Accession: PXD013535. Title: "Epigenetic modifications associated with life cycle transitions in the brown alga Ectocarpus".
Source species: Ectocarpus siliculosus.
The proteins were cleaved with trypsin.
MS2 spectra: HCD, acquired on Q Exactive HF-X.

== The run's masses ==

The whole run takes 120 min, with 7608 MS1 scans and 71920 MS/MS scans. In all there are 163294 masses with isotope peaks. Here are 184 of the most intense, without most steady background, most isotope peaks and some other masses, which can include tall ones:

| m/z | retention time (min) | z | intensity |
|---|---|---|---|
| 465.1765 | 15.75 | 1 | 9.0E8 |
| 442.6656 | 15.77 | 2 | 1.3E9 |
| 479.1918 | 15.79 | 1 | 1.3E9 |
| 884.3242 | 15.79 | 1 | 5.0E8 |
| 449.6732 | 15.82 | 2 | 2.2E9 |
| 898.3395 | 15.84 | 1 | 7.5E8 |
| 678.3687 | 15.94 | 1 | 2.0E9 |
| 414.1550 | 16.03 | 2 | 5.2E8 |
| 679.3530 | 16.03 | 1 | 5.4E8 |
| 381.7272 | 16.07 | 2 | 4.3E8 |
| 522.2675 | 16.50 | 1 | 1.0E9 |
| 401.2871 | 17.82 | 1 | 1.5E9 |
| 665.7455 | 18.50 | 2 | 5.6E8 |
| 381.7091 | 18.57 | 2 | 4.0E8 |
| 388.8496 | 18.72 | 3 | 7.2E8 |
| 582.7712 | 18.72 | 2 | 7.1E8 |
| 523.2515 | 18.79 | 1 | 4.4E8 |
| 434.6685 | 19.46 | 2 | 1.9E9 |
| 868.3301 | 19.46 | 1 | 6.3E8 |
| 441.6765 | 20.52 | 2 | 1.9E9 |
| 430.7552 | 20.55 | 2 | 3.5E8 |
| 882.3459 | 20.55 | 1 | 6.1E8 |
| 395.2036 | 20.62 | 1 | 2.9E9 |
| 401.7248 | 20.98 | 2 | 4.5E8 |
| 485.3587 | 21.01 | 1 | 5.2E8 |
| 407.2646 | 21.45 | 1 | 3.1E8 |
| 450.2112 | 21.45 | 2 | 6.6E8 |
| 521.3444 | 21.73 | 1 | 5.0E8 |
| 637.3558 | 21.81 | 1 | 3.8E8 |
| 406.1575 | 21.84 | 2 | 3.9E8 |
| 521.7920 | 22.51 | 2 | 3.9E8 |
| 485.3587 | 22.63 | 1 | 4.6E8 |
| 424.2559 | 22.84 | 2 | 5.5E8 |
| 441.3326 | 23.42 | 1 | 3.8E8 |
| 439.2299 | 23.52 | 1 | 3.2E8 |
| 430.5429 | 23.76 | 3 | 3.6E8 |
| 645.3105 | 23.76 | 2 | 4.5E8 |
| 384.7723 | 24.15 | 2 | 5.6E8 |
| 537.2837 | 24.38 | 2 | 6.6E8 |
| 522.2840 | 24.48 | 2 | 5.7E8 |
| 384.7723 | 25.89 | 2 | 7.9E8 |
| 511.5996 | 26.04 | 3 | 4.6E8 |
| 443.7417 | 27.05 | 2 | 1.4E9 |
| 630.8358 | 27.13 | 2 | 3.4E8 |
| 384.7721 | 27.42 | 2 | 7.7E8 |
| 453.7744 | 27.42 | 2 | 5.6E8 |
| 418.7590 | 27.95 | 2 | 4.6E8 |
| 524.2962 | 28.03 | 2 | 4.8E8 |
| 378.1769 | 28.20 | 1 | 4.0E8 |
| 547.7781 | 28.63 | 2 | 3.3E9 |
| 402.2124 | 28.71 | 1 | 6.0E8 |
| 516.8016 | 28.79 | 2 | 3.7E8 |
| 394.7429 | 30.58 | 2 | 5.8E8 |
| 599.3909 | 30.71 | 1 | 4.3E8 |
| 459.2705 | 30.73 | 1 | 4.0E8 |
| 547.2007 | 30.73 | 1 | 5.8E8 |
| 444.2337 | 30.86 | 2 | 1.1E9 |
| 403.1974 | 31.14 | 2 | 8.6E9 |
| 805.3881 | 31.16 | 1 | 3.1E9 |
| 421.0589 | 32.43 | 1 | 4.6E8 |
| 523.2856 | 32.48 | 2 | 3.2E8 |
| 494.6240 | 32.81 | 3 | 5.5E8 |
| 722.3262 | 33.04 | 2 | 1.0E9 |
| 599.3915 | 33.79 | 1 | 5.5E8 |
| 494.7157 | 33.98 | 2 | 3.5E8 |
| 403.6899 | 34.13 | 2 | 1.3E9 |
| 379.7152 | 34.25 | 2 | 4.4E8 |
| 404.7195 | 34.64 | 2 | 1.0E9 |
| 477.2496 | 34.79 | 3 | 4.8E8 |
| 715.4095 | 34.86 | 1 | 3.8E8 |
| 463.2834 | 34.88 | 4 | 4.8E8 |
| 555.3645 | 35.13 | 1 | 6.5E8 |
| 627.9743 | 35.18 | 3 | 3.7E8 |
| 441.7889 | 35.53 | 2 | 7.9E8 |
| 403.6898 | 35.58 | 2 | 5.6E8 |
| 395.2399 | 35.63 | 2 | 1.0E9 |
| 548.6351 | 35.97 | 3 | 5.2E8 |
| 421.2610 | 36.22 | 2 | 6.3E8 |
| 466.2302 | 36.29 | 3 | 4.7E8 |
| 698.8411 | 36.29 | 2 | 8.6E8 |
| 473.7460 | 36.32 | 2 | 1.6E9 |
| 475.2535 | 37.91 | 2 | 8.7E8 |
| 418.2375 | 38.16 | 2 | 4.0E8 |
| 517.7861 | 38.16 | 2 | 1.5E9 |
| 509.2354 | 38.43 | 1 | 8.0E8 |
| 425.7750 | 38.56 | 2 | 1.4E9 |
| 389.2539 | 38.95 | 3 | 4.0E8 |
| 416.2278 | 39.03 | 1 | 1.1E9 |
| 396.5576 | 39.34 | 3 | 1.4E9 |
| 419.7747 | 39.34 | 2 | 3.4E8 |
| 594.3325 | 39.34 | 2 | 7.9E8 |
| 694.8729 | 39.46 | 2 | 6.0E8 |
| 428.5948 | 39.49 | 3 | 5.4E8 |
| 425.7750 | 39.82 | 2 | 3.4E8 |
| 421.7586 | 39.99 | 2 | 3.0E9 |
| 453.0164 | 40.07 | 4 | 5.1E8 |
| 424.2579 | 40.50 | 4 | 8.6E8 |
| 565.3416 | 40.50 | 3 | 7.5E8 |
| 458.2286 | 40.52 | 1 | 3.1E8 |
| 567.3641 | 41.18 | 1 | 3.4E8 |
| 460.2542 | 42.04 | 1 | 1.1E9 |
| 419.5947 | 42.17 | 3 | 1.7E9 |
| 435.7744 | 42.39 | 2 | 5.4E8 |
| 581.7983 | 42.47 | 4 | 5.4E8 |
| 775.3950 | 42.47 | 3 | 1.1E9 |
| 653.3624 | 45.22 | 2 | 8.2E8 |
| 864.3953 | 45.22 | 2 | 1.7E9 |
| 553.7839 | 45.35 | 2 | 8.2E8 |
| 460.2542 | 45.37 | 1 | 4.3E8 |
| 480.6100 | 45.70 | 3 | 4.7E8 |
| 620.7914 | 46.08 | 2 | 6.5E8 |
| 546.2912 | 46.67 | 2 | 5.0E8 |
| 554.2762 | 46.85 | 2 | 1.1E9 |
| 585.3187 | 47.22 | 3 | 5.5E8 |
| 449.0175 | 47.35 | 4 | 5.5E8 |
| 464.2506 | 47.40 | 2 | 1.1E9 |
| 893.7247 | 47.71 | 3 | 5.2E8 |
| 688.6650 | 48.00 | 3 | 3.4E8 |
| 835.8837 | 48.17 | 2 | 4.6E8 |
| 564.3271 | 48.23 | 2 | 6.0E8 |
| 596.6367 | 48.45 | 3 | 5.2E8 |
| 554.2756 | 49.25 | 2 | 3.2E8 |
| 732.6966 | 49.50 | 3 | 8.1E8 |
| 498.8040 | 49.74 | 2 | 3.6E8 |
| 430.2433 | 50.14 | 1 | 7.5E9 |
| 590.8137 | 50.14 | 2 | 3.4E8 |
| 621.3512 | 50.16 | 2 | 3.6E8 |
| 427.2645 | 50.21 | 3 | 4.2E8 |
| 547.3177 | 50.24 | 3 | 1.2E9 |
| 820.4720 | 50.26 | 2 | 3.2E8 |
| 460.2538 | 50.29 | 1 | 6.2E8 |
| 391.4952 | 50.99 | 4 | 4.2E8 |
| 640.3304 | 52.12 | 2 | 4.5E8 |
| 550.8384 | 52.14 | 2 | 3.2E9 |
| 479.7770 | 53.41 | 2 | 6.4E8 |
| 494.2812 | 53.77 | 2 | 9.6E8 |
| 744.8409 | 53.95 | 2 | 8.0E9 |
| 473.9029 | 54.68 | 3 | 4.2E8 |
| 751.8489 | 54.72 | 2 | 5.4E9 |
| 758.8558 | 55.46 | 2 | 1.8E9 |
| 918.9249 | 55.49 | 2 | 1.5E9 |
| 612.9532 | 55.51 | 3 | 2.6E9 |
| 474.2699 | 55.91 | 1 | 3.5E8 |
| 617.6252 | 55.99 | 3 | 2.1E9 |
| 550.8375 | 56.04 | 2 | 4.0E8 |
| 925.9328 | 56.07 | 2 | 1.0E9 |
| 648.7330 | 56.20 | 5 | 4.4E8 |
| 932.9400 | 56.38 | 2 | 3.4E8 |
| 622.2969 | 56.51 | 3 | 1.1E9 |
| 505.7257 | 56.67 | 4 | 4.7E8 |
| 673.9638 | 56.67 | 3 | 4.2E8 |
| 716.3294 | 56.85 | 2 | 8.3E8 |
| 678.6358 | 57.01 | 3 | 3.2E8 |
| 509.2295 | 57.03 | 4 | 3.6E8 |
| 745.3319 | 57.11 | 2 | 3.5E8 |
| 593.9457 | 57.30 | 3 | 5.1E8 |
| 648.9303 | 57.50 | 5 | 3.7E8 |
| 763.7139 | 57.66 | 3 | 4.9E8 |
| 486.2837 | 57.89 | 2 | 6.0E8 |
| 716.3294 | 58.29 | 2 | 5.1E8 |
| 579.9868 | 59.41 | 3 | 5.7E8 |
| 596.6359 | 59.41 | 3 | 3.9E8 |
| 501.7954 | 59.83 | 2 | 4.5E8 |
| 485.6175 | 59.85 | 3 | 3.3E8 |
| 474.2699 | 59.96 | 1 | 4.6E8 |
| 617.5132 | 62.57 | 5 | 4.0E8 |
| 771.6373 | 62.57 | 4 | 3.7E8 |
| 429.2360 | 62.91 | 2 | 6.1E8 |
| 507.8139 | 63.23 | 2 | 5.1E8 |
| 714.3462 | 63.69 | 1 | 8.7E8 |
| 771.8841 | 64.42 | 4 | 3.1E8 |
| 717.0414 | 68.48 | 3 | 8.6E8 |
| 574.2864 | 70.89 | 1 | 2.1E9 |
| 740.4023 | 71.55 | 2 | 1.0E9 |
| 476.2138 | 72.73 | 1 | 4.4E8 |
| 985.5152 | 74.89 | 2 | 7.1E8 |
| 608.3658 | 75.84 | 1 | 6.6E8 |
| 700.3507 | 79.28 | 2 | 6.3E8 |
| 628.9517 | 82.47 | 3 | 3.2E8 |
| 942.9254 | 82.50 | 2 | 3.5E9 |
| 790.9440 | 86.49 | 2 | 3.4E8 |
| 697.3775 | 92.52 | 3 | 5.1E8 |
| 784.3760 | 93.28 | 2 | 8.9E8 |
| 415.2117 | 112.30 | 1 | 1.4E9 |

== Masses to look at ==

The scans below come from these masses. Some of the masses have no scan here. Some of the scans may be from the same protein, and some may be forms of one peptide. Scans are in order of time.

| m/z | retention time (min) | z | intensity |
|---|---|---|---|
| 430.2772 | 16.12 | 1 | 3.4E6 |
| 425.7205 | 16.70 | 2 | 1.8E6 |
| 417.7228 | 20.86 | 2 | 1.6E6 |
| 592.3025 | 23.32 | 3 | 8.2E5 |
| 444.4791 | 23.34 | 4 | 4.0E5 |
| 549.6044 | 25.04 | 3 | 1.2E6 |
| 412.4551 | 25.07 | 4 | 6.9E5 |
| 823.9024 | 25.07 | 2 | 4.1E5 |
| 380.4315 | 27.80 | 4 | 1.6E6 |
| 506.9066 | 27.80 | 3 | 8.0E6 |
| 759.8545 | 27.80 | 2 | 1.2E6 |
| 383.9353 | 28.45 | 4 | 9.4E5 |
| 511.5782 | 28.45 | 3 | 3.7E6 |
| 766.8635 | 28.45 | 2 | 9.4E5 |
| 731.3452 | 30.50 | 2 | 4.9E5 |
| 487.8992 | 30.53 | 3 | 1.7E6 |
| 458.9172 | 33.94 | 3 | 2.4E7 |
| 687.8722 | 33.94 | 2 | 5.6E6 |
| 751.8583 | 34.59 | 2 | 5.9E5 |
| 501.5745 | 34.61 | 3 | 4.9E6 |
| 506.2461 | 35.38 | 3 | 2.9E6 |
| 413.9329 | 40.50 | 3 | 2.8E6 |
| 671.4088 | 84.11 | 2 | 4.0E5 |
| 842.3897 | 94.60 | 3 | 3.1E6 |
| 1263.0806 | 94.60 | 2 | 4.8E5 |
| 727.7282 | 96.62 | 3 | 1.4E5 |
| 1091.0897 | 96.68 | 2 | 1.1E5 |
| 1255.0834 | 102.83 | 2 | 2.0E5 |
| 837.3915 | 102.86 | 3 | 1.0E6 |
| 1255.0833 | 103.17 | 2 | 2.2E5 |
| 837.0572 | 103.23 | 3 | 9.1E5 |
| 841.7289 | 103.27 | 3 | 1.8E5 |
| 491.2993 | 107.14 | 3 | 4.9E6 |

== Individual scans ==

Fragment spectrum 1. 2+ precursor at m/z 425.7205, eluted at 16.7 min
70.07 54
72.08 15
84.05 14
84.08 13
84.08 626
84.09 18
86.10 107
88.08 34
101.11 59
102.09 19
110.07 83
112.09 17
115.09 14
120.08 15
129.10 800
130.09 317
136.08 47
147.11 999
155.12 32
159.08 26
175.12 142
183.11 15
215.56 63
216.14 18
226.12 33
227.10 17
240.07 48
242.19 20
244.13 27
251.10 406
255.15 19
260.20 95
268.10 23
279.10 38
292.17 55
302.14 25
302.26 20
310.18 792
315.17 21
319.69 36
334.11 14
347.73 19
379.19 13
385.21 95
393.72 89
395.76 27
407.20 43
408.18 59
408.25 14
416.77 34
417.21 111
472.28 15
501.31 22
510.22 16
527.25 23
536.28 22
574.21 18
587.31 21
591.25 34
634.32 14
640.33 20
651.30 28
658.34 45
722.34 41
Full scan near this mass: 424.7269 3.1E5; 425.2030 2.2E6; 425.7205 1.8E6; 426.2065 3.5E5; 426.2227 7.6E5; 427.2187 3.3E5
Labelled peaks:
147.11 y1 +K
260.20 y2 +L
536.28 y4 +M(+15.99)E
651.30 y5 +D
722.34 y6 +A
315.17 b3 +KAD
591.25 b5 +M(+15.99)E
129.10 y1-H2O
130.09 y1-NH3
242.19 y2-H2O
472.28 y4-CH4SO
587.31 y5-CH4SO
658.34 y6-CH4SO
183.11 b2-NH3
527.25 b5-CH4SO
640.33 b6-CH4SO
101.11 a1
393.72 prec-CH4SO(2+)
417.21 prec-NH3(2+)
334.11 ADM(+15.99) internal
84.05 immonium E-H2O
84.08 immonium K-NH3
86.10 immonium L/I
Call: KADM(+15.99)ELK
Confidence in the match: 99%
Source protein: Light harvesting complex protein (LHCP34, D7FWB9)

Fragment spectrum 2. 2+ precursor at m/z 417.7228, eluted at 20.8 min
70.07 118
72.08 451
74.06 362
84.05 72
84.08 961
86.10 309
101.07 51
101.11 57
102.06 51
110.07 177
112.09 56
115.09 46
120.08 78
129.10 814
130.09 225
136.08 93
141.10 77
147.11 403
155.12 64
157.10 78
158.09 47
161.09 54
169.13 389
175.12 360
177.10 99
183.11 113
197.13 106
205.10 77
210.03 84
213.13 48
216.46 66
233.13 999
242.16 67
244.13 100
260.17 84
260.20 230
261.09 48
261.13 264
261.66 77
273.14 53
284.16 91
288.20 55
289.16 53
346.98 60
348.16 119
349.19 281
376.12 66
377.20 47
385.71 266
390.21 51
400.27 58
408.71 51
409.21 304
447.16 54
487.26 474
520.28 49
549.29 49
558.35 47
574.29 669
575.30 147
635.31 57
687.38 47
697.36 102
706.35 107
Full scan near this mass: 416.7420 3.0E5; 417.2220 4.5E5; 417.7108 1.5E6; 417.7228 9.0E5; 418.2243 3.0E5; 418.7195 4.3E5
Compared with scan 1, this peptide measures about 16.00 Da lighter. Recurring here: that scan's y1 and y2. Moved by the same mass: that scan's y4 to 520.28, y5 to 635.31, y6 to 706.35.
Labelled peaks:
147.11 y1 +K
260.20 y2 +L
520.28 y4 +ME
635.31 y5 +D
706.35 y6 +A
129.10 y1-H2O
130.09 y1-NH3
183.11 b2-NH3
101.11 a1
409.21 prec-NH3(2+)
84.05 immonium E-H2O
84.08 immonium K-NH3
86.10 immonium L/I
102.06 immonium E
Call: KADMELK
Confidence in the match: 99%
Source protein: Light harvesting complex protein (LHCP34, D7FWB9)
Probably mixed in: M(+15.99)ISPTNR, 2+, precursor 417.71. Ions: y1 175.12, b2 261.13, y2 289.16, b3 348.16, y3 390.21, y4 487.26, y5 574.29

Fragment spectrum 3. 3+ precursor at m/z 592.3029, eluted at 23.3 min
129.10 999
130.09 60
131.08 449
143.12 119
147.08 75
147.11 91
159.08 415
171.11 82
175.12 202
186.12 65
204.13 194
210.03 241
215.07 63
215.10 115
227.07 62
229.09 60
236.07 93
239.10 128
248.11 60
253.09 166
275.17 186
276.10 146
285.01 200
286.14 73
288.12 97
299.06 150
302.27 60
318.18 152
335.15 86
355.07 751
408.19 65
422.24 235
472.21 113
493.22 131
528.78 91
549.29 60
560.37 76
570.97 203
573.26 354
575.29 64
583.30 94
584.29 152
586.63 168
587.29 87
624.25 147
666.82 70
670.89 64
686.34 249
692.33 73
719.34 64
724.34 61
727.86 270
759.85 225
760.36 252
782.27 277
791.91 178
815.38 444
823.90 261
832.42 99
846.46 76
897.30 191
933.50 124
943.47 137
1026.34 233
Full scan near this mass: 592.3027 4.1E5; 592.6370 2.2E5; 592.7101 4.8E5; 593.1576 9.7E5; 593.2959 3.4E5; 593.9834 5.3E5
Labelled peaks:
175.12 y1 +R
335.15 y2 +C(+57.02)
472.21 y3 +H
573.26 y4 +T
686.34 y5 +I
815.38 y6 +E
408.19 y6(2+)
943.47 y7 +K
528.78 y8(2+) +L
666.82 y10(2+) +M(+15.99)E
724.34 y11(2+) +D
759.85 y12(2+) +A
823.90 y13(2+) +K
129.10 b2(2+) +KK
719.34 b6
832.42 b7 +L
727.86 y12-CH4SO(2+)
791.91 y13-CH4SO(2+)
570.97 prec-CH4SO(3+)
586.63 prec-NH3(3+)
760.36 y12(2+) 13C
Call: KKADM(+15.99)ELKEITHC(+57.02)R
Confidence in the match: 99%
Source protein: Light harvesting complex protein (LHCP34, D7FWB9)

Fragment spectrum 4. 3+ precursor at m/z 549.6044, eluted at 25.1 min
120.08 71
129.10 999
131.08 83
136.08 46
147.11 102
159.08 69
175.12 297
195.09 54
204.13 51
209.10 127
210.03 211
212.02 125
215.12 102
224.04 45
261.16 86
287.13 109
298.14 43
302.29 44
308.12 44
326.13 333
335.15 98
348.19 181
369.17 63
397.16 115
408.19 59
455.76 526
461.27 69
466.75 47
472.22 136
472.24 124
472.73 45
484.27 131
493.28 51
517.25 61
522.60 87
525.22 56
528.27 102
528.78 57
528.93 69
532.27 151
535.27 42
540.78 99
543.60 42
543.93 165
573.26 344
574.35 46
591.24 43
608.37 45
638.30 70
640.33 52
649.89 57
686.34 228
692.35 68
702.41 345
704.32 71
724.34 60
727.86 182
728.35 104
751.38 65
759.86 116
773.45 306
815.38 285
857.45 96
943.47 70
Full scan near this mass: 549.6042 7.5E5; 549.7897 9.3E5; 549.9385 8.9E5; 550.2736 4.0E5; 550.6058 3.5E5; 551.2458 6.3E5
Relative to scan 3, this peptide measures about 128.10 Da lighter. Shared peaks include that scan's y4, y5, y6, y6(2+), y7, y8(2+), y11(2+) and y12(2+). Shifted by that mass: that scan's b6 to 591.24 (b5 here), b7 to 704.32 (b6 here).
Labelled peaks:
175.12 y1 +R
335.15 y2 +C(+57.02)
573.26 y4 +TH
287.13 y4(2+)
686.34 y5 +I
815.38 y6 +E
408.19 y6(2+)
943.47 y7 +K
472.24 y7(2+)
528.78 y8(2+) +L
724.34 y11(2+) +DM(+15.99)E
759.86 y12(2+) +A
591.24 b5
704.32 b6 +L
727.86 y12-CH4SO(2+)
298.14 b3-NH3
640.33 b6-CH4SO
543.60 prec-H2O(3+)
543.93 prec-NH3(3+)
Call: KADM(+15.99)ELKEITHC(+57.02)R
Confidence in the match: 99%
Source protein: Light harvesting complex protein (LHCP34, D7FWB9)
Probably mixed in: MGHAGAIISGGK, 2+, precursor 549.79. Ions: y1 147.11, y2 204.13, y3 261.16, b3 326.13, y4 348.19, b4 397.16, y5 461.27, b6 525.22, y6 574.35, y8 702.41, y9 773.45

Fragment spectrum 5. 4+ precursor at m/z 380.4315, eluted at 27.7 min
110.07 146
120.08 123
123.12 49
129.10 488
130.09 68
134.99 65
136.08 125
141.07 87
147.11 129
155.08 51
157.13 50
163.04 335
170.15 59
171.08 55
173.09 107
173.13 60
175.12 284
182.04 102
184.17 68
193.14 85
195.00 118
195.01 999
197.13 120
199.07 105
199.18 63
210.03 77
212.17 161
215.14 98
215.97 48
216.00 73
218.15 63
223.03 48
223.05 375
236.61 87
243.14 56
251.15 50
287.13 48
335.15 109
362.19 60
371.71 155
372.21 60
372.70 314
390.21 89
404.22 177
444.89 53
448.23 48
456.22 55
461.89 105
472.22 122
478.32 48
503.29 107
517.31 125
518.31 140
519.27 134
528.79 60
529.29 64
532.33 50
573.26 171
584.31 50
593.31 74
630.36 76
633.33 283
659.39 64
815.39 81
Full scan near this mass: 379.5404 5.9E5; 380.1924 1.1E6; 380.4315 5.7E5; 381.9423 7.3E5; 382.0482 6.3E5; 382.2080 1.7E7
Relative to scan 4, the neutral mass is about 128.09 Da lighter. Shared peaks include scan 4's y1, y2, y4, y4(2+), y6 and y8(2+).
Labelled peaks:
175.12 y1 +R
335.15 y2 +C(+57.02)
472.22 y3 +H
236.61 y3(2+)
573.26 y4 +T
287.13 y4(2+)
815.39 y6 +EI
528.79 y8(2+) +LK
593.31 y9(2+) +E
444.89 y10(3+) +M(+15.99)
584.31 y9-H2O(2+)
110.07 immonium H
529.29 y8(2+) 13C
Call: ADM(+15.99)ELKEITHC(+57.02)R
Confidence in the match: 99%
Source protein: Light harvesting complex protein (LHCP34, D7FWB9)

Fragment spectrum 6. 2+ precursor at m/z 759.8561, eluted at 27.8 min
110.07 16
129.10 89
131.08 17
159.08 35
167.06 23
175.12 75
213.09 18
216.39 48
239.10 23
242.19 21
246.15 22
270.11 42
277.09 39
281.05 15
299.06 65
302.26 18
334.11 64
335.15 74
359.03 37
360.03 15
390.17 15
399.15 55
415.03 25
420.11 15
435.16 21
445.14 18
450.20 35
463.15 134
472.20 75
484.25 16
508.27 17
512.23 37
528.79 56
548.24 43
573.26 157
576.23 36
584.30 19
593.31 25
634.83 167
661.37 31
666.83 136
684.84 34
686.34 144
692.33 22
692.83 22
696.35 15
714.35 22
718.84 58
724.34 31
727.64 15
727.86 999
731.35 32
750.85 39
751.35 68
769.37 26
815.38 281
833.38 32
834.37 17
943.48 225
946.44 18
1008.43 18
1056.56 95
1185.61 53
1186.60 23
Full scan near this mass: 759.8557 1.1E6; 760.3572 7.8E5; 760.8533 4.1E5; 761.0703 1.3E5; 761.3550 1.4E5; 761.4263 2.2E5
Same neutral mass as scan 5, at another charge and at about the same time. Shared peaks include that scan's y1, y2, y4, y6, y8(2+) and y9(2+).
Labelled peaks:
175.12 y1 +R
335.15 y2 +C(+57.02)
472.20 y3 +H
573.26 y4 +T
686.34 y5 +I
815.38 y6 +E
943.48 y7 +K
1056.56 y8 +L
528.79 y8(2+)
1185.61 y9 +E
593.31 y9(2+)
666.83 y10(2+) +M(+15.99)
724.34 y11(2+) +D
334.11 b3 +ADM(+15.99)
463.15 b4 +E
576.23 b5 +L
833.38 b7 +KE
584.30 y9-H2O(2+)
634.83 y10-CH4SO(2+)
270.11 b3-CH4SO
445.14 b4-H2O
512.23 b5-CH4SO
769.37 b7-CH4SO
159.08 a2
435.16 a4
548.24 a5
727.86 prec-CH4SO(2+)
750.85 prec-H2O(2+)
751.35 prec-NH3(2+)
242.19 LK internal
277.09 M(+15.99)E internal
390.17 M(+15.99)EL internal
399.15 THC(+57.02) internal
110.07 immonium H
Call: ADM(+15.99)ELKEITHC(+57.02)R
Confidence in the match: 99%
Source protein: Light harvesting complex protein (LHCP34, D7FWB9)

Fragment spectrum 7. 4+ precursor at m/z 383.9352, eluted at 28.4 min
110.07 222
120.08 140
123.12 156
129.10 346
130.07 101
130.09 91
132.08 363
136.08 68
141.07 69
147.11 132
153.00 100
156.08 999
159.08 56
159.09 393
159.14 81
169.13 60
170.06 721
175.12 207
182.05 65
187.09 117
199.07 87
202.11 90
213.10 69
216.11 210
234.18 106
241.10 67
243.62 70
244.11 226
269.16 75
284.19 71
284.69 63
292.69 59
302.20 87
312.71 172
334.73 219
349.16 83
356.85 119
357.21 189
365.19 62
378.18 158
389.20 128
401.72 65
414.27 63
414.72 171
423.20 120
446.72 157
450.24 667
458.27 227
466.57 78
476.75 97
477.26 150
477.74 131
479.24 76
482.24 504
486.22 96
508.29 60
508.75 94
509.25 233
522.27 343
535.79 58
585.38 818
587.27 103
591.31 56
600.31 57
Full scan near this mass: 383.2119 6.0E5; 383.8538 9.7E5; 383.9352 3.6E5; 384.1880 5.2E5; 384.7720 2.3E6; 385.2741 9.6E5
Relative to scan 6, this peptide measures about 14.01 Da heavier. Moved by the same mass, divided by the ion's charge: scan 6's y2 to 349.16, y3 to 486.22, y4 to 587.27, y8(2+) to 535.79, y9(2+) to 600.31.
Labelled peaks:
349.16 y2 +C(+57.02)R(+14.02)
486.22 y3 +H
243.62 y3(2+)
587.27 y4 +T
479.24 y7(2+) +KEI
535.79 y8(2+) +L
600.31 y9(2+) +E
591.31 y9-H2O(2+)
159.08 a2
110.07 immonium H
Call: ADM(+15.99)ELKEITHC(+57.02)R(+14.02)
Confidence in the match: 85%
Source protein: Light harvesting complex protein (LHCP34, D7FWB9)

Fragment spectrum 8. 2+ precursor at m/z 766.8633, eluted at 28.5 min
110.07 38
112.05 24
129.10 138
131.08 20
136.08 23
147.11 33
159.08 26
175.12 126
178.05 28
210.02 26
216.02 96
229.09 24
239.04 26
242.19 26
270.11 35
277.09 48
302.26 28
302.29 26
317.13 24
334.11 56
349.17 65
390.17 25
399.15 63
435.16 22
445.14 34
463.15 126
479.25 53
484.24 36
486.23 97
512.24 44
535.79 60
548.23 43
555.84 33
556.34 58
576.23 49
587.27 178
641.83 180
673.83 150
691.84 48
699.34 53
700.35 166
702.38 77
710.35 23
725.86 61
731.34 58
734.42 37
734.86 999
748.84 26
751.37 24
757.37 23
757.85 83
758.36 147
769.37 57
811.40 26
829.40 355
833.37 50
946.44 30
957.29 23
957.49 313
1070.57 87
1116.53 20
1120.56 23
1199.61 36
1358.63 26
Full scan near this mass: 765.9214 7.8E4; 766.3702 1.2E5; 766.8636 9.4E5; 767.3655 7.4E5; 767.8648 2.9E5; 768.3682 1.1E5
The same neutral mass as scan 7, in a different charge state and at about the same time. The peaks in common include that scan's y2, y3, y4, y7(2+) and y8(2+).
Labelled peaks:
349.17 y2 +C(+57.02)R(+14.02)
486.23 y3 +H
587.27 y4 +T
700.35 y5 +I
829.40 y6 +E
957.49 y7 +K
479.25 y7(2+)
1070.57 y8 +L
535.79 y8(2+)
1199.61 y9 +E
673.83 y10(2+) +M(+15.99)
731.34 y11(2+) +D
334.11 b3 +ADM(+15.99)
463.15 b4 +E
576.23 b5 +L
833.37 b7 +KE
641.83 y10-CH4SO(2+)
699.34 y11-CH4SO(2+)
270.11 b3-CH4SO
399.15 b4-CH4SO
445.14 b4-H2O
512.24 b5-CH4SO
769.37 b7-CH4SO
1120.56 b10-CH4SO
159.08 a2
548.23 a5
734.86 prec-CH4SO(2+)
757.85 prec-H2O(2+)
242.19 LK internal
277.09 M(+15.99)E internal
390.17 M(+15.99)EL internal
110.07 immonium H
758.36 prec-H2O(2+) 13C
Call: ADM(+15.99)ELKEITHC(+57.02)R(+14.02)
Confidence in the match: 99%
Source protein: Light harvesting complex protein (LHCP34, D7FWB9)

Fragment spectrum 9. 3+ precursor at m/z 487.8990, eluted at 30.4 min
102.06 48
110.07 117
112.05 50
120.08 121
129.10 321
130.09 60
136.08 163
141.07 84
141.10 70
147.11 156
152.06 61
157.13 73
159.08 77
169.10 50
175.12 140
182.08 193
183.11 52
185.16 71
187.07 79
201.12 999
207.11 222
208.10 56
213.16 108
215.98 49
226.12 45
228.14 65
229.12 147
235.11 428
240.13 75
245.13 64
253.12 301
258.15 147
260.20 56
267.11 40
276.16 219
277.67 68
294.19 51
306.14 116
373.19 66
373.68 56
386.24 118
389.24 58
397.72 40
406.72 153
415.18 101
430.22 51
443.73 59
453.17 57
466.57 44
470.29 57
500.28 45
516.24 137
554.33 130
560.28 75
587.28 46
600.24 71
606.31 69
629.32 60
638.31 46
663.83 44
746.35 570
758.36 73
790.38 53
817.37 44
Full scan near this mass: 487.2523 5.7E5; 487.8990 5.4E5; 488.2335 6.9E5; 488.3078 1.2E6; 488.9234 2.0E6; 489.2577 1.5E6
Compared with scan 5, the neutral mass is about 57.02 Da lighter. Recurring here: that scan's y1. Moved by the same mass, divided by the ion's charge: that scan's y3 to 415.18, y3(2+) to 208.10, y4 to 516.24, y6 to 758.36, y8(2+) to 500.28.
Labelled peaks:
175.12 y1 +R
415.18 y3 +HC
208.10 y3(2+)
516.24 y4 +T
629.32 y5 +I
758.36 y6 +E
443.73 y7(2+) +K
500.28 y8(2+) +L
638.31 y10(2+) +M(+15.99)E
187.07 b2 +AD
606.31 y10-CH4SO(2+)
159.08 a2
466.57 prec-CH4SO(3+)
102.06 immonium E
110.07 immonium H
Call: ADM(+15.99)ELKEITHCR
Confidence in the match: 90%
Source protein: Light harvesting complex protein (LHCP34, D7FWB9)

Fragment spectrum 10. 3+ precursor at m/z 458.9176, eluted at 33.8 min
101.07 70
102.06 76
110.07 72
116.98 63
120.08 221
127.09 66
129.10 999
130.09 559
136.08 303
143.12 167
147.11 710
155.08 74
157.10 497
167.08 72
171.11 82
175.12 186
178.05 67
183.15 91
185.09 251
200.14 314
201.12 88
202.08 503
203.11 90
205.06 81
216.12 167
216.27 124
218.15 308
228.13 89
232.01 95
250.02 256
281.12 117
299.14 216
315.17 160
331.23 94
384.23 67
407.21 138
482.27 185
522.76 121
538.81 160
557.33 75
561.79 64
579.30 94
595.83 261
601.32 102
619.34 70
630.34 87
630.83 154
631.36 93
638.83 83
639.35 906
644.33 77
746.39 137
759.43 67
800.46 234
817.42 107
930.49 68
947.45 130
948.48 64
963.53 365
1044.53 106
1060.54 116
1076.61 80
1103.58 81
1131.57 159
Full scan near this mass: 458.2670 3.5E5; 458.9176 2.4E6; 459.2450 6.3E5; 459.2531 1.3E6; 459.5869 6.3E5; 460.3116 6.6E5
Labelled peaks:
147.11 y1 +K
218.15 y2 +A
331.23 y3 +L
557.33 y5 +PE
800.46 y7 +SR
963.53 y8 +Y
482.27 y8(2+)
1076.61 y9 +L
538.81 y9(2+)
595.83 y10(2+) +N
639.35 y11(2+) +S
185.09 b2 +PS
299.14 b3 +N
522.76 b9(2+)
579.30 b10(2+) +L
129.10 y1-H2O
130.09 y1-NH3
200.14 y2-H2O
201.12 y2-NH3
630.34 y11-H2O(2+)
630.83 y11-NH3(2+)
167.08 b2-H2O
281.12 b3-H2O
157.10 a2
202.08 SN internal
228.13 NL internal
315.17 SNL internal
102.06 immonium E
136.08 immonium Y
Call: PSNLYSRPELAK
Confidence in the match: 99%
Source protein: Light harvesting complex protein (LHCP34, D7FWB9)

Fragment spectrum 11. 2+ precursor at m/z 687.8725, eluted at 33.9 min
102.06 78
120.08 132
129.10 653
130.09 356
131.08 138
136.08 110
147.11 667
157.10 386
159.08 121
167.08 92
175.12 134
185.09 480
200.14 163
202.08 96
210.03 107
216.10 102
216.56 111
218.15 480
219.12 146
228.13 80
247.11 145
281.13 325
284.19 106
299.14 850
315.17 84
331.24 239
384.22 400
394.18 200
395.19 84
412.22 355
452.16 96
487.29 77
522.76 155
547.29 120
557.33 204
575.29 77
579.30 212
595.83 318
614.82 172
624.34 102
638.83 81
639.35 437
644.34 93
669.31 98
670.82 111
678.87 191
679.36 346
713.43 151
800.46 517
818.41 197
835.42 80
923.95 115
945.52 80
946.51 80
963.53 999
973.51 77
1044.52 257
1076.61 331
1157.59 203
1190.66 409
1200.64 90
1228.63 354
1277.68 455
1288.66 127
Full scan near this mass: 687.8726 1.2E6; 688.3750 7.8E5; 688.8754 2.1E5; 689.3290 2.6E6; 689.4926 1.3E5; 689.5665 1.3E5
The same neutral mass as scan 10, in a different charge state and at about the same time. Shared peaks include scan 10's y2, y3, y5, y7, y8, y9, y10(2+) and y11(2+).
Labelled peaks:
147.11 y1 +K
218.15 y2 +A
331.24 y3 +L
557.33 y5 +PE
713.43 y6 +R
800.46 y7 +S
963.53 y8 +Y
1076.61 y9 +L
1190.66 y10 +N
595.83 y10(2+)
1277.68 y11 +S
639.35 y11(2+)
185.09 b2 +PS
299.14 b3 +N
412.22 b4 +L
575.29 b5 +Y
818.41 b7 +SR
1044.52 b9 +PE
522.76 b9(2+)
1157.59 b10 +L
579.30 b10(2+)
1228.63 b11 +A
614.82 b11(2+)
129.10 y1-H2O
130.09 y1-NH3
200.14 y2-H2O
945.52 y8-H2O
167.08 b2-H2O
281.13 b3-H2O
395.19 b4-NH3
157.10 a2
384.22 a4
547.29 a5
1200.64 a11
678.87 prec-H2O(2+)
679.36 prec-NH3(2+)
202.08 SN internal
228.13 NL internal
315.17 SNL internal
102.06 immonium E
136.08 immonium Y
Call: PSNLYSRPELAK
Confidence in the match: 99%
Source protein: Light harvesting complex protein (LHCP34, D7FWB9)

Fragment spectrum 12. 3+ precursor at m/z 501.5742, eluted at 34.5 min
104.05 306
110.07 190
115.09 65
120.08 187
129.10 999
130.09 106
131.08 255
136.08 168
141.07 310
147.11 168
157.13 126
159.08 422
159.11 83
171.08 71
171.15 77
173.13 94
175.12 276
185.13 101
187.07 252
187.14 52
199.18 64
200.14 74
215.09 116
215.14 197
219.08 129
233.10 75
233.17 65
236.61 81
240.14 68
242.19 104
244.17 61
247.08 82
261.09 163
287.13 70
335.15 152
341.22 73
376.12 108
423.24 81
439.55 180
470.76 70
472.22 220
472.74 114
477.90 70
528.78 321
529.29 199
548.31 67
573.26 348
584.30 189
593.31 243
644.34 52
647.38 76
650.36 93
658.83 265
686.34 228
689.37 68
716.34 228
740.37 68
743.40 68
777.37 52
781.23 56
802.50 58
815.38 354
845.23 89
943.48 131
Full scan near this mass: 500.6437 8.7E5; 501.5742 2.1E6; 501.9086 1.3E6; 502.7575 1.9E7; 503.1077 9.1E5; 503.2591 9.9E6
Relative to scan 5, this peptide measures about 16.00 Da lighter. Recurring here: that scan's y1, y2, y3(2+), y4, y4(2+), y6, y8(2+) and y9(2+). Moved by the same mass, divided by the ion's charge: that scan's y10(3+) to 439.55.
Labelled peaks:
175.12 y1 +R
335.15 y2 +C(+57.02)
236.61 y3(2+) +H
573.26 y4 +T
287.13 y4(2+)
686.34 y5 +I
815.38 y6 +E
943.48 y7 +K
528.78 y8(2+) +L
593.31 y9(2+) +E
658.83 y10(2+) +M
439.55 y10(3+)
716.34 y11(2+) +D
477.90 y11(3+)
187.07 b2 +AD
584.30 y9-H2O(2+)
159.08 a2
187.14 IT-CO internal
215.14 IT internal
219.08 DM-CO internal
233.10 ME-CO internal
242.19 LK internal
247.08 DM internal
261.09 ME internal
376.12 DME internal
104.05 immonium M
110.07 immonium H
Call: ADMELKEITHC(+57.02)R
Confidence in the match: 99%
Source protein: Light harvesting complex protein (LHCP34, D7FWB9)

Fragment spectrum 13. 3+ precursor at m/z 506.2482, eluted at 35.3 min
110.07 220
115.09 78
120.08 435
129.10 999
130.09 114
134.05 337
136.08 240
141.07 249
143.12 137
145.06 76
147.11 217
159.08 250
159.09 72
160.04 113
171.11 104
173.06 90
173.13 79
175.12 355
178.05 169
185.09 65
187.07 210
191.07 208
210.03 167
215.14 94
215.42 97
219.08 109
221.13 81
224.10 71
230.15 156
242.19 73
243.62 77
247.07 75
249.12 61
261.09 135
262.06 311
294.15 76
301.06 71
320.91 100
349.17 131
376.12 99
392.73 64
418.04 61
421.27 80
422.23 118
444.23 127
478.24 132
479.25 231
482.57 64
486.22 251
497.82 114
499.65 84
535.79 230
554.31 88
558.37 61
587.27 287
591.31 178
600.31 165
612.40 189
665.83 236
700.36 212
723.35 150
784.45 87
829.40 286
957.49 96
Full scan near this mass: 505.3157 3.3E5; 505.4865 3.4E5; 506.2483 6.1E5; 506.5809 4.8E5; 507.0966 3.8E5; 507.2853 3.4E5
Against scan 12, the neutral mass is about 14.02 Da heavier. Shared peaks include that scan's b2. Moved by the same mass, divided by the ion's charge: that scan's y2 to 349.17, y3(2+) to 243.62, y4 to 587.27, y5 to 700.36, y6 to 829.40.
Labelled peaks:
349.17 y2 +C(+57.02)R(+14.02)
486.22 y3 +H
243.62 y3(2+)
587.27 y4 +T
700.36 y5 +I
829.40 y6 +E
957.49 y7 +K
479.25 y7(2+)
535.79 y8(2+) +L
600.31 y9(2+) +E
665.83 y10(2+) +M
444.23 y10(3+)
723.35 y11(2+) +D
482.57 y11(3+)
187.07 b2 +AD
591.31 y9-H2O(2+)
159.08 a2
376.12 DME internal
110.07 immonium H
Call: ADMELKEITHC(+57.02)R(+14.02)
Confidence in the match: 99%
Source protein: Light harvesting complex protein (LHCP34, D7FWB9)

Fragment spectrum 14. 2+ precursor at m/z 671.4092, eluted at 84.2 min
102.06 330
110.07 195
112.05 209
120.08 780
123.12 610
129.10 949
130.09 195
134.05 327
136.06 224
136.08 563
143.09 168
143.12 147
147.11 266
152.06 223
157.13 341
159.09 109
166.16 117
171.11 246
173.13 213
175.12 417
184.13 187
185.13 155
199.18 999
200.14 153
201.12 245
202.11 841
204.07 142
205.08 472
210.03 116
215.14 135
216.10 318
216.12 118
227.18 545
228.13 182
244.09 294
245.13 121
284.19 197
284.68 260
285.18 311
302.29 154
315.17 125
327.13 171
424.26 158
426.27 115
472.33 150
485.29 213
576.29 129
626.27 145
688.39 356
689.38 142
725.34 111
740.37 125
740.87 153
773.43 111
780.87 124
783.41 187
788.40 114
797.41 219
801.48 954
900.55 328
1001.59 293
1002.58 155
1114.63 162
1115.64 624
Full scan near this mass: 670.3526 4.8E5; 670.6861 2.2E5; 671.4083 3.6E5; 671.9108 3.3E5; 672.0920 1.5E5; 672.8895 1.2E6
Labelled peaks:
175.12 y1 +R
472.33 y4 +LIA
688.39 y6 +TD
801.48 y7 +L
900.55 y8 +V
1001.59 y9 +T
1115.64 y10 +N
227.18 b2 +IL
424.26 b4-H2O
199.18 a2
315.17 NTV internal
Call: ILNTVLTDLIAR
Confidence in the match: 99%
Source protein: Cytochrome P450 (CYP97F4, D7G595)

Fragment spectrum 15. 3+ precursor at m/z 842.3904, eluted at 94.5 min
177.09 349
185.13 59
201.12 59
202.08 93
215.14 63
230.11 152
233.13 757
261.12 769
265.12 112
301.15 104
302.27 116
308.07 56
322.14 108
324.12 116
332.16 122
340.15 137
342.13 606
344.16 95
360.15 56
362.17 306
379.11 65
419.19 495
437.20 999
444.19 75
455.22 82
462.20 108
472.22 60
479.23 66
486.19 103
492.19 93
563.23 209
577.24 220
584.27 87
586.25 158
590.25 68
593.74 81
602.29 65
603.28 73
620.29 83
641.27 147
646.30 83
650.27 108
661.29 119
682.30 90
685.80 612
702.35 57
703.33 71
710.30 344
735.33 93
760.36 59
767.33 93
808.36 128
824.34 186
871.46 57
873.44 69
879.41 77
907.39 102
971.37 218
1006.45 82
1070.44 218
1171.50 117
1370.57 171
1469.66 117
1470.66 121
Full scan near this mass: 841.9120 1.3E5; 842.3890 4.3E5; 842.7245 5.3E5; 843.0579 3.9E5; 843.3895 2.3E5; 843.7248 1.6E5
Labelled peaks:
177.09 y2 +TG
340.15 y3 +Y
437.20 y4 +P
584.27 y5 +F
185.13 b2 +LA
332.16 b3 +M(+15.99)
492.19 b4 +C(+57.02)
563.23 b5 +A
710.30 b6 +F
767.33 b7 +G
824.34 b8 +G
971.37 b9 +M(+15.99)
1070.44 b10 +V
1171.50 b11 +T
1370.57 b13 +QA
1469.66 b14 +V
322.14 y3-H2O
419.19 y4-H2O
646.30 b6-CH4SO
1006.45 b10-CH4SO
682.30 a6
301.15 TQA internal
344.16 PYT-H2O internal
360.15 TNSG internal
362.17 PYT internal
379.11 AM(+15.99)C(+57.02) internal
1470.66 b14 13C
Call: LAM(+15.99)C(+57.02)AFGGM(+15.99)VTQAVLTNSGFPYTG
Confidence in the match: 99%
Source protein: Light harvesting complex protein (LHCP34, D7FWB9)

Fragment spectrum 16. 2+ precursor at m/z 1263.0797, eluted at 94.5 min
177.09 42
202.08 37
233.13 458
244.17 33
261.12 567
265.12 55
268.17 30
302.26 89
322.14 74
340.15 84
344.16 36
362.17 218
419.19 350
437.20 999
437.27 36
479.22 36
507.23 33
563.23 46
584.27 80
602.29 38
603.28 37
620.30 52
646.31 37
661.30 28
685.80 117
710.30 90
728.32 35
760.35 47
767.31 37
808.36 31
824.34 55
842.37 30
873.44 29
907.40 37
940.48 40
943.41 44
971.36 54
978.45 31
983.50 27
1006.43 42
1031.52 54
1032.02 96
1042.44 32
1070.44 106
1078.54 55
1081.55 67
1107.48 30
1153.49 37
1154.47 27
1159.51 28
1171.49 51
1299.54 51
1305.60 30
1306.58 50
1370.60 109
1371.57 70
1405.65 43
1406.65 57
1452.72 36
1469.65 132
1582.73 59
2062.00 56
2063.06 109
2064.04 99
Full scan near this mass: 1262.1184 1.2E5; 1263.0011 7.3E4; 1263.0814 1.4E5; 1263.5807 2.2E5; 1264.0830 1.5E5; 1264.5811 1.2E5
The same neutral mass as scan 15, in a different charge state and at about the same time. Shared peaks include that scan's b9, b10, b11, b14, y2, y3, y4 and y5.
Labelled peaks:
177.09 y2 +TG
340.15 y3 +Y
437.20 y4 +P
584.27 y5 +F
728.32 y7 +SG
842.37 y8 +N
943.41 y9 +T
563.23 b5
710.30 b6 +F
767.31 b7 +G
824.34 b8 +G
971.36 b9 +M(+15.99)
1070.44 b10 +V
1171.49 b11 +T
1299.54 b12 +Q
1370.60 b13 +A
1469.65 b14 +V
1582.73 b15 +L
322.14 y3-H2O
419.19 y4-H2O
268.17 b3-CH4SO
1153.49 b11-H2O
1306.58 b13-CH4SO
202.08 NS internal
233.13 PY-CO internal
261.12 PY internal
265.12 YT internal
344.16 PYT-H2O internal
362.17 PYT internal
Call: LAM(+15.99)C(+57.02)AFGGM(+15.99)VTQAVLTNSGFPYTG
Confidence in the match: 99%
Source protein: Light harvesting complex protein (LHCP34, D7FWB9)

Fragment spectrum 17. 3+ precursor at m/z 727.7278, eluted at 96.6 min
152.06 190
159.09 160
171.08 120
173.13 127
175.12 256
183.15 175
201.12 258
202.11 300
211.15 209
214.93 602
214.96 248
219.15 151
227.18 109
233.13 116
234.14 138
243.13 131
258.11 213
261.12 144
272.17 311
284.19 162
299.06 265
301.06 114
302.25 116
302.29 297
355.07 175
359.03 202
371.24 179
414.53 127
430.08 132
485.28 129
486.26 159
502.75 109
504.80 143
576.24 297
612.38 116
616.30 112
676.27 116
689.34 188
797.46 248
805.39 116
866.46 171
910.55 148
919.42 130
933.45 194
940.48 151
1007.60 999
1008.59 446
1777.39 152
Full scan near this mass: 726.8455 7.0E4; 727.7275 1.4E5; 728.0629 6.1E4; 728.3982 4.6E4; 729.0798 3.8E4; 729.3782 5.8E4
Labelled peaks:
175.12 y1 +R
272.17 y2 +P
371.24 y3 +V
612.38 y5 +QL
797.46 y7 +AN
910.55 y8 +L
1007.60 y9 +P
486.26 b5
171.08 b2-H2O
258.11 b3-H2O
576.24 PYWE internal
159.09 immonium W
Call: STSPIPYWELPLANQLVPR
Confidence in the match: 90%
Source protein: Cytochrome P450 (CYP97F4, D7G595)

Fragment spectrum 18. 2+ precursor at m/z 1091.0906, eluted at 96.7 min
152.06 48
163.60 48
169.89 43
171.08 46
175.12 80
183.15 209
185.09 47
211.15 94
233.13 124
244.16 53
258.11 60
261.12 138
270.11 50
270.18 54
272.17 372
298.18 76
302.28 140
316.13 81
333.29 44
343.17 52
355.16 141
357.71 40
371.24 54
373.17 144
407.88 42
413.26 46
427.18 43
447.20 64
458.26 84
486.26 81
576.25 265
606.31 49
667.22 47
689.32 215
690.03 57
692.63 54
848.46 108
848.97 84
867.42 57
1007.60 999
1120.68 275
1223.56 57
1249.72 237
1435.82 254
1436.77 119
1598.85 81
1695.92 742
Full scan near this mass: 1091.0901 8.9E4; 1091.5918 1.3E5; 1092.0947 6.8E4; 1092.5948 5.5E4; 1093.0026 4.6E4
Same neutral mass as scan 17, in a different charge state and at about the same time. The peaks in common include scan 17's b5, y1, y2, y3 and y9.
Labelled peaks:
175.12 y1 +R
272.17 y2 +P
371.24 y3 +V
1007.60 y9
1120.68 y10 +L
1249.72 y11 +E
1435.82 y12 +W
1598.85 y13 +Y
1695.92 y14 +P
848.46 y14(2+)
373.17 b4
486.26 b5 +I
171.08 b2-H2O
258.11 b3-H2O
355.16 b4-H2O
183.15 PI-CO internal
185.09 SP internal
211.15 PI internal
233.13 PY-CO internal
261.12 PY internal
298.18 SPI internal
316.13 WE internal
447.20 PYW internal
576.25 PYWE internal
689.32 PYWEL internal
Call: STSPIPYWELPLANQLVPR
Confidence in the match: 99%
Source protein: Cytochrome P450 (CYP97F4, D7G595)

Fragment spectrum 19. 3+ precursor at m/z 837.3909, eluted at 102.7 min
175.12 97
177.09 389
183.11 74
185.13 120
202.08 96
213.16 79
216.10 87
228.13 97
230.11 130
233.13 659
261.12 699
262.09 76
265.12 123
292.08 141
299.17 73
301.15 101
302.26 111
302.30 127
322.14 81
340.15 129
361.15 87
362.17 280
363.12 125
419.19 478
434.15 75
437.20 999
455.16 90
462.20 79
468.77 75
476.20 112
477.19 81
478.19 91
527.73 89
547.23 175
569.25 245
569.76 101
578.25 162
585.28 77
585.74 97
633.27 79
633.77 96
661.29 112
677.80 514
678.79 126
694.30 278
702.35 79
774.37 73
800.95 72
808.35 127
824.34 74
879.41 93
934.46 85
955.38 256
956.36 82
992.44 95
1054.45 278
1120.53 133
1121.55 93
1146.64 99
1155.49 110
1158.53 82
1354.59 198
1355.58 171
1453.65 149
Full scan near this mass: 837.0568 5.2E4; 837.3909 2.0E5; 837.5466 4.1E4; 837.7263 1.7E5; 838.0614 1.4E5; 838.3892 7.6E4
Labelled peaks:
177.09 y2 +TG
340.15 y3 +Y
437.20 y4 +P
185.13 b2 +LA
476.20 b4 +MC(+57.02)
547.23 b5 +A
694.30 b6 +F
808.35 b8 +GG
955.38 b9 +M(+15.99)
1054.45 b10 +V
1155.49 b11 +T
1354.59 b13 +QA
1453.65 b14 +V
322.14 y3-H2O
419.19 y4-H2O
824.34 y8-H2O
262.09 GGM(+15.99) internal
299.17 QAV internal
301.15 TQA internal
361.15 GGM(+15.99)V internal
362.17 PYT internal
363.12 AMC(+57.02) internal
434.15 AMC(+57.02)A internal
Call: LAMC(+57.02)AFGGM(+15.99)VTQAVLTNSGFPYTG with an M+1 precursor
Confidence in the match: 99%
Source protein: Light harvesting complex protein (LHCP34, D7FWB9)

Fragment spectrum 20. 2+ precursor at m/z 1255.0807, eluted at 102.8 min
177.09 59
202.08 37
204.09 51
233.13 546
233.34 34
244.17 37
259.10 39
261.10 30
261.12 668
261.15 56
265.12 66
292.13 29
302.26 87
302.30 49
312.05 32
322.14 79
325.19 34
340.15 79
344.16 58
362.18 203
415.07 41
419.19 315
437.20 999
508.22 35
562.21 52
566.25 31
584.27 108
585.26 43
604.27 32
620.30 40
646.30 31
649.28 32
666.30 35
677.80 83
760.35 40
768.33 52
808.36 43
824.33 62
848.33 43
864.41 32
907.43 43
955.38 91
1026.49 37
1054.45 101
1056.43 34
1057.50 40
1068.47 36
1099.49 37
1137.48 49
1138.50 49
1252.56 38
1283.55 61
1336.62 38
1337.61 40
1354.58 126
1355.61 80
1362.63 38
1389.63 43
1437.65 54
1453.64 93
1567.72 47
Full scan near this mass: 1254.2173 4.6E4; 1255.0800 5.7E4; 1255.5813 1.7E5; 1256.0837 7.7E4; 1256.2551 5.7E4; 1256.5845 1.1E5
Against scan 16, the neutral mass is about 16.00 Da lighter. The peaks in common include that scan's b8, y2, y3, y4 and y5. Shifted by that mass: scan 16's b9 to 955.38, b10 to 1054.45, b12 to 1283.55, b13 to 1354.58, b14 to 1453.64.
Labelled peaks:
177.09 y2 +TG
340.15 y3 +Y
437.20 y4 +P
584.27 y5 +F
824.33 b8
955.38 b9 +M
1054.45 b10 +V
1283.55 b12 +TQ
1354.58 b13 +A
1453.64 b14 +V
322.14 y3-H2O
419.19 y4-H2O
566.25 y5-H2O
1336.62 y13-H2O
1337.61 y13-NH3
646.30 b6-CH4SO
1137.48 b11-H2O
202.08 NS internal
233.13 PY-CO internal
259.10 NSG internal
261.12 PY internal
265.12 YT internal
Call: LAM(+15.99)C(+57.02)AFGGMVTQAVLTNSGFPYTG
Confidence in the match: 50%
Competing matches: LAMC(+57.02)AFGGM(+15.99)VTQAVLTNSGFPYTG, probability 35%
The doubt is over which residue is modified.
Source protein: Light harvesting complex protein (LHCP34, D7FWB9)

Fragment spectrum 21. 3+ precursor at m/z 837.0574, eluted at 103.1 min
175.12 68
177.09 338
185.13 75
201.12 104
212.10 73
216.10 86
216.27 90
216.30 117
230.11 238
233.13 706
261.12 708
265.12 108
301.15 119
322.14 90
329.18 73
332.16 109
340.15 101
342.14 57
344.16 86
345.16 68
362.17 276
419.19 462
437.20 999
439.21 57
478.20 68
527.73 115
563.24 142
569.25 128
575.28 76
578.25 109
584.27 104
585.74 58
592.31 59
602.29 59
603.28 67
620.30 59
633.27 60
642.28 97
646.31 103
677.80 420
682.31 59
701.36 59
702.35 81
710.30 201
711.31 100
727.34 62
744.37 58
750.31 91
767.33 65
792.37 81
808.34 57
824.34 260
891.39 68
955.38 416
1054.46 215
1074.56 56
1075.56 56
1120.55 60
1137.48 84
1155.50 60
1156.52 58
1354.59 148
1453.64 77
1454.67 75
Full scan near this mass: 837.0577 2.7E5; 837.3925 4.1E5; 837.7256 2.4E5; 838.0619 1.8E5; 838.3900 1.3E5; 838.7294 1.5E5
Against scan 16, the neutral mass is about 15.99 Da lighter. Shared peaks include that scan's b5, b6, b8, y2, y3, y4 and y5. Shifted by that mass: scan 16's b9 to 955.38, b10 to 1054.46, b11 to 1155.50, b13 to 1354.59, b14 to 1453.64.
Labelled peaks:
177.09 y2 +TG
340.15 y3 +Y
437.20 y4 +P
584.27 y5 +F
185.13 b2 +LA
332.16 b3 +M(+15.99)
563.24 b5 +C(+57.02)A
710.30 b6 +F
767.33 b7 +G
824.34 b8 +G
955.38 b9 +M
1054.46 b10 +V
1155.50 b11 +T
1354.59 b13 +QA
1453.64 b14 +V
322.14 y3-H2O
419.19 y4-H2O
891.39 b9-CH4SO
1137.48 b11-H2O
682.31 a6
201.12 VT internal
212.10 TQ-H2O internal
216.10 TN internal
230.11 TQ internal
233.13 PY-CO internal
261.12 PY internal
265.12 YT internal
301.15 TQA internal
329.18 VTQ internal
344.16 PYT-H2O internal
345.16 GGMV internal
362.17 PYT internal
Call: LAM(+15.99)C(+57.02)AFGGMVTQAVLTNSGFPYTG
Confidence in the match: 99%
Source protein: Light harvesting complex protein (LHCP34, D7FWB9)

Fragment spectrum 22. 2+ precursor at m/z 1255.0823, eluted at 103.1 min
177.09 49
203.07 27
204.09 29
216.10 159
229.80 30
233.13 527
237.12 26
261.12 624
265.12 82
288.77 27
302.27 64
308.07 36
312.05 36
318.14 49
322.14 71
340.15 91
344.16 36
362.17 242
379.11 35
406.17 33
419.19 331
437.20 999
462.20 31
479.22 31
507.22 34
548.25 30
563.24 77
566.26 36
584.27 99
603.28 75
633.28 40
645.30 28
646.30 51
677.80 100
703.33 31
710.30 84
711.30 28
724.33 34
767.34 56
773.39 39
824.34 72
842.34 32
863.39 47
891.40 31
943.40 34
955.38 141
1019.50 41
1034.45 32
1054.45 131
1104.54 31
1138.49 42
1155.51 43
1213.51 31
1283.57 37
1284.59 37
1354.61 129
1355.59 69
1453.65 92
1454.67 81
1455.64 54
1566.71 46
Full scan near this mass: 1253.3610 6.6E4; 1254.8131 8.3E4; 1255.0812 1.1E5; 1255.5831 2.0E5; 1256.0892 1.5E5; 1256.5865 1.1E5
Same neutral mass as scan 21, in a different charge state and at about the same time. Shared peaks include that scan's b10, b11, b13, b14, y2, y3, y4 and y5.
Labelled peaks:
177.09 y2 +TG
340.15 y3 +Y
437.20 y4 +P
584.27 y5 +F
943.40 y9
563.24 b5
710.30 b6 +F
767.34 b7 +G
824.34 b8 +G
955.38 b9 +M
1054.45 b10 +V
1155.51 b11 +T
1283.57 b12 +Q
1354.61 b13 +A
1453.65 b14 +V
322.14 y3-H2O
419.19 y4-H2O
566.26 y5-H2O
646.30 b6-CH4SO
216.10 TN internal
233.13 PY-CO internal
237.12 YT-CO internal
261.12 PY internal
265.12 YT internal
308.07 M(+15.99)C(+57.02) internal
344.16 PYT-H2O internal
362.17 PYT internal
379.11 AM(+15.99)C(+57.02) internal
Call: LAM(+15.99)C(+57.02)AFGGMVTQAVLTNSGFPYTG
Confidence in the match: 99%
Source protein: Light harvesting complex protein (LHCP34, D7FWB9)

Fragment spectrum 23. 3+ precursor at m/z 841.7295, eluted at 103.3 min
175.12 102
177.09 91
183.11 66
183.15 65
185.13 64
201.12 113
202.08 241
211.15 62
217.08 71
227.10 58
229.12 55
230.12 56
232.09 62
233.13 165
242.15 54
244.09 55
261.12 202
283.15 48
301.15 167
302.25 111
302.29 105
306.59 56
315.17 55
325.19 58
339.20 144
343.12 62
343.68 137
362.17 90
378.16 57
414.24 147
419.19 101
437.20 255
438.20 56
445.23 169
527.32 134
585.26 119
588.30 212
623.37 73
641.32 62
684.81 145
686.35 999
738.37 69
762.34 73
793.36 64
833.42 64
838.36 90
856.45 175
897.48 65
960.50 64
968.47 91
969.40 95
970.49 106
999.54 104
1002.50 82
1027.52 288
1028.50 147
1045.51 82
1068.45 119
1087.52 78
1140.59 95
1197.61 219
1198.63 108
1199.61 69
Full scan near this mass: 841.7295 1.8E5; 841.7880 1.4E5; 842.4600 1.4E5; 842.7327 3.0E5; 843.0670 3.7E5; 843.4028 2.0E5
Labelled peaks:
177.09 y2 +TG
437.20 y4 +PY
185.13 b2 +LA
838.36 b8
969.40 b9 +M
1068.45 b10 +V
419.19 y4-H2O
Call: LAM(+15.99)C(+71.04)AFGGMVTQAVLTNSGFPYTG
Confidence in the match: 35%
Source protein: Light harvesting complex protein (LHCP34, D7FWB9), if the peptide is right

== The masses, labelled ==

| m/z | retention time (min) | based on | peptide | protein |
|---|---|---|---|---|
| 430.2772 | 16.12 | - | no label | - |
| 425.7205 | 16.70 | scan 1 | KADM(+15.99)ELK | LHCP34 |
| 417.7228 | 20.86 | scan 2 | KADMELK | LHCP34 |
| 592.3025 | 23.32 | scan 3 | KKADM(+15.99)ELKEITHC(+57.02)R | LHCP34 |
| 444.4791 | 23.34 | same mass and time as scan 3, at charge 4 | KKADM(+15.99)ELKEITHC(+57.02)R | LHCP34 |
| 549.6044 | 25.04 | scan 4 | KADM(+15.99)ELKEITHC(+57.02)R | LHCP34 |
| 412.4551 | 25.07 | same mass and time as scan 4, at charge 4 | KADM(+15.99)ELKEITHC(+57.02)R | LHCP34 |
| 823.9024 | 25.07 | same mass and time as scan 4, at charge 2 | KADM(+15.99)ELKEITHC(+57.02)R | LHCP34 |
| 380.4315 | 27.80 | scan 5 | ADM(+15.99)ELKEITHC(+57.02)R | LHCP34 |
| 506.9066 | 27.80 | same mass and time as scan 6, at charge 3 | ADM(+15.99)ELKEITHC(+57.02)R | LHCP34 |
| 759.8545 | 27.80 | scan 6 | ADM(+15.99)ELKEITHC(+57.02)R | LHCP34 |
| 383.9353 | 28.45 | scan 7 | ADM(+15.99)ELKEITHC(+57.02)R(+14.02) | LHCP34 |
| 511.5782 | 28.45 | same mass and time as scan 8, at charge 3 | ADM(+15.99)ELKEITHC(+57.02)R(+14.02) | LHCP34 |
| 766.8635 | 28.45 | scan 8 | ADM(+15.99)ELKEITHC(+57.02)R(+14.02) | LHCP34 |
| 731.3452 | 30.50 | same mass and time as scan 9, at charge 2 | ADM(+15.99)ELKEITHCR | LHCP34 |
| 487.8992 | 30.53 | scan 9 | ADM(+15.99)ELKEITHCR | LHCP34 |
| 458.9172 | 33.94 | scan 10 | PSNLYSRPELAK | LHCP34 |
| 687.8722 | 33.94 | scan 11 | PSNLYSRPELAK | LHCP34 |
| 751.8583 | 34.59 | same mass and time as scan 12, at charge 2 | ADMELKEITHC(+57.02)R | LHCP34 |
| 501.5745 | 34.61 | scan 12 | ADMELKEITHC(+57.02)R | LHCP34 |
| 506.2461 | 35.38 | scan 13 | ADMELKEITHC(+57.02)R(+14.02) | LHCP34 |
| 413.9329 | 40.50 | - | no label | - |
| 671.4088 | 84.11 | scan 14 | ILNTVLTDLIAR | CYP97F4 |
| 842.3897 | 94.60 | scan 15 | LAM(+15.99)C(+57.02)AFGGM(+15.99)VTQAVLTNSGFPYTG | LHCP34 |
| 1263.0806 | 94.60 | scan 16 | LAM(+15.99)C(+57.02)AFGGM(+15.99)VTQAVLTNSGFPYTG | LHCP34 |
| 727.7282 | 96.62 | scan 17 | STSPIPYWELPLANQLVPR | CYP97F4 |
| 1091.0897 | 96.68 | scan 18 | STSPIPYWELPLANQLVPR | CYP97F4 |
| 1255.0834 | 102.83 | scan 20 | LAM(+15.99)C(+57.02)AFGGMVTQAVLTNSGFPYTG (site uncertain) | LHCP34 |
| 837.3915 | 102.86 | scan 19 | LAMC(+57.02)AFGGM(+15.99)VTQAVLTNSGFPYTG with an M+1 precursor | LHCP34 |
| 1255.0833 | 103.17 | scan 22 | LAM(+15.99)C(+57.02)AFGGMVTQAVLTNSGFPYTG | LHCP34 |
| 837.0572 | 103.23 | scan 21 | LAM(+15.99)C(+57.02)AFGGMVTQAVLTNSGFPYTG | LHCP34 |
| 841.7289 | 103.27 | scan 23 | LAM(+15.99)C(+71.04)AFGGMVTQAVLTNSGFPYTG (only a guess) | LHCP34, if the peptide is right |
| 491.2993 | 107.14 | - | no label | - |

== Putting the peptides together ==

- Scans 1, 2, 3, 4, 5, 6, 7, 8, 9, 10, 11, 12, 13, 15, 16, 19, 20, 21 and 22: 6 peptides of Light harvesting complex protein (LHCP34, D7FWB9). These scans cover residues 162-211 of its 211 residues. Scan 23 may belong here too.
- Scans 14, 17 and 18: 2 peptides of Cytochrome P450 (CYP97F4, D7G595). These scans cover residues 234-252 and 262-273 of its 574 residues.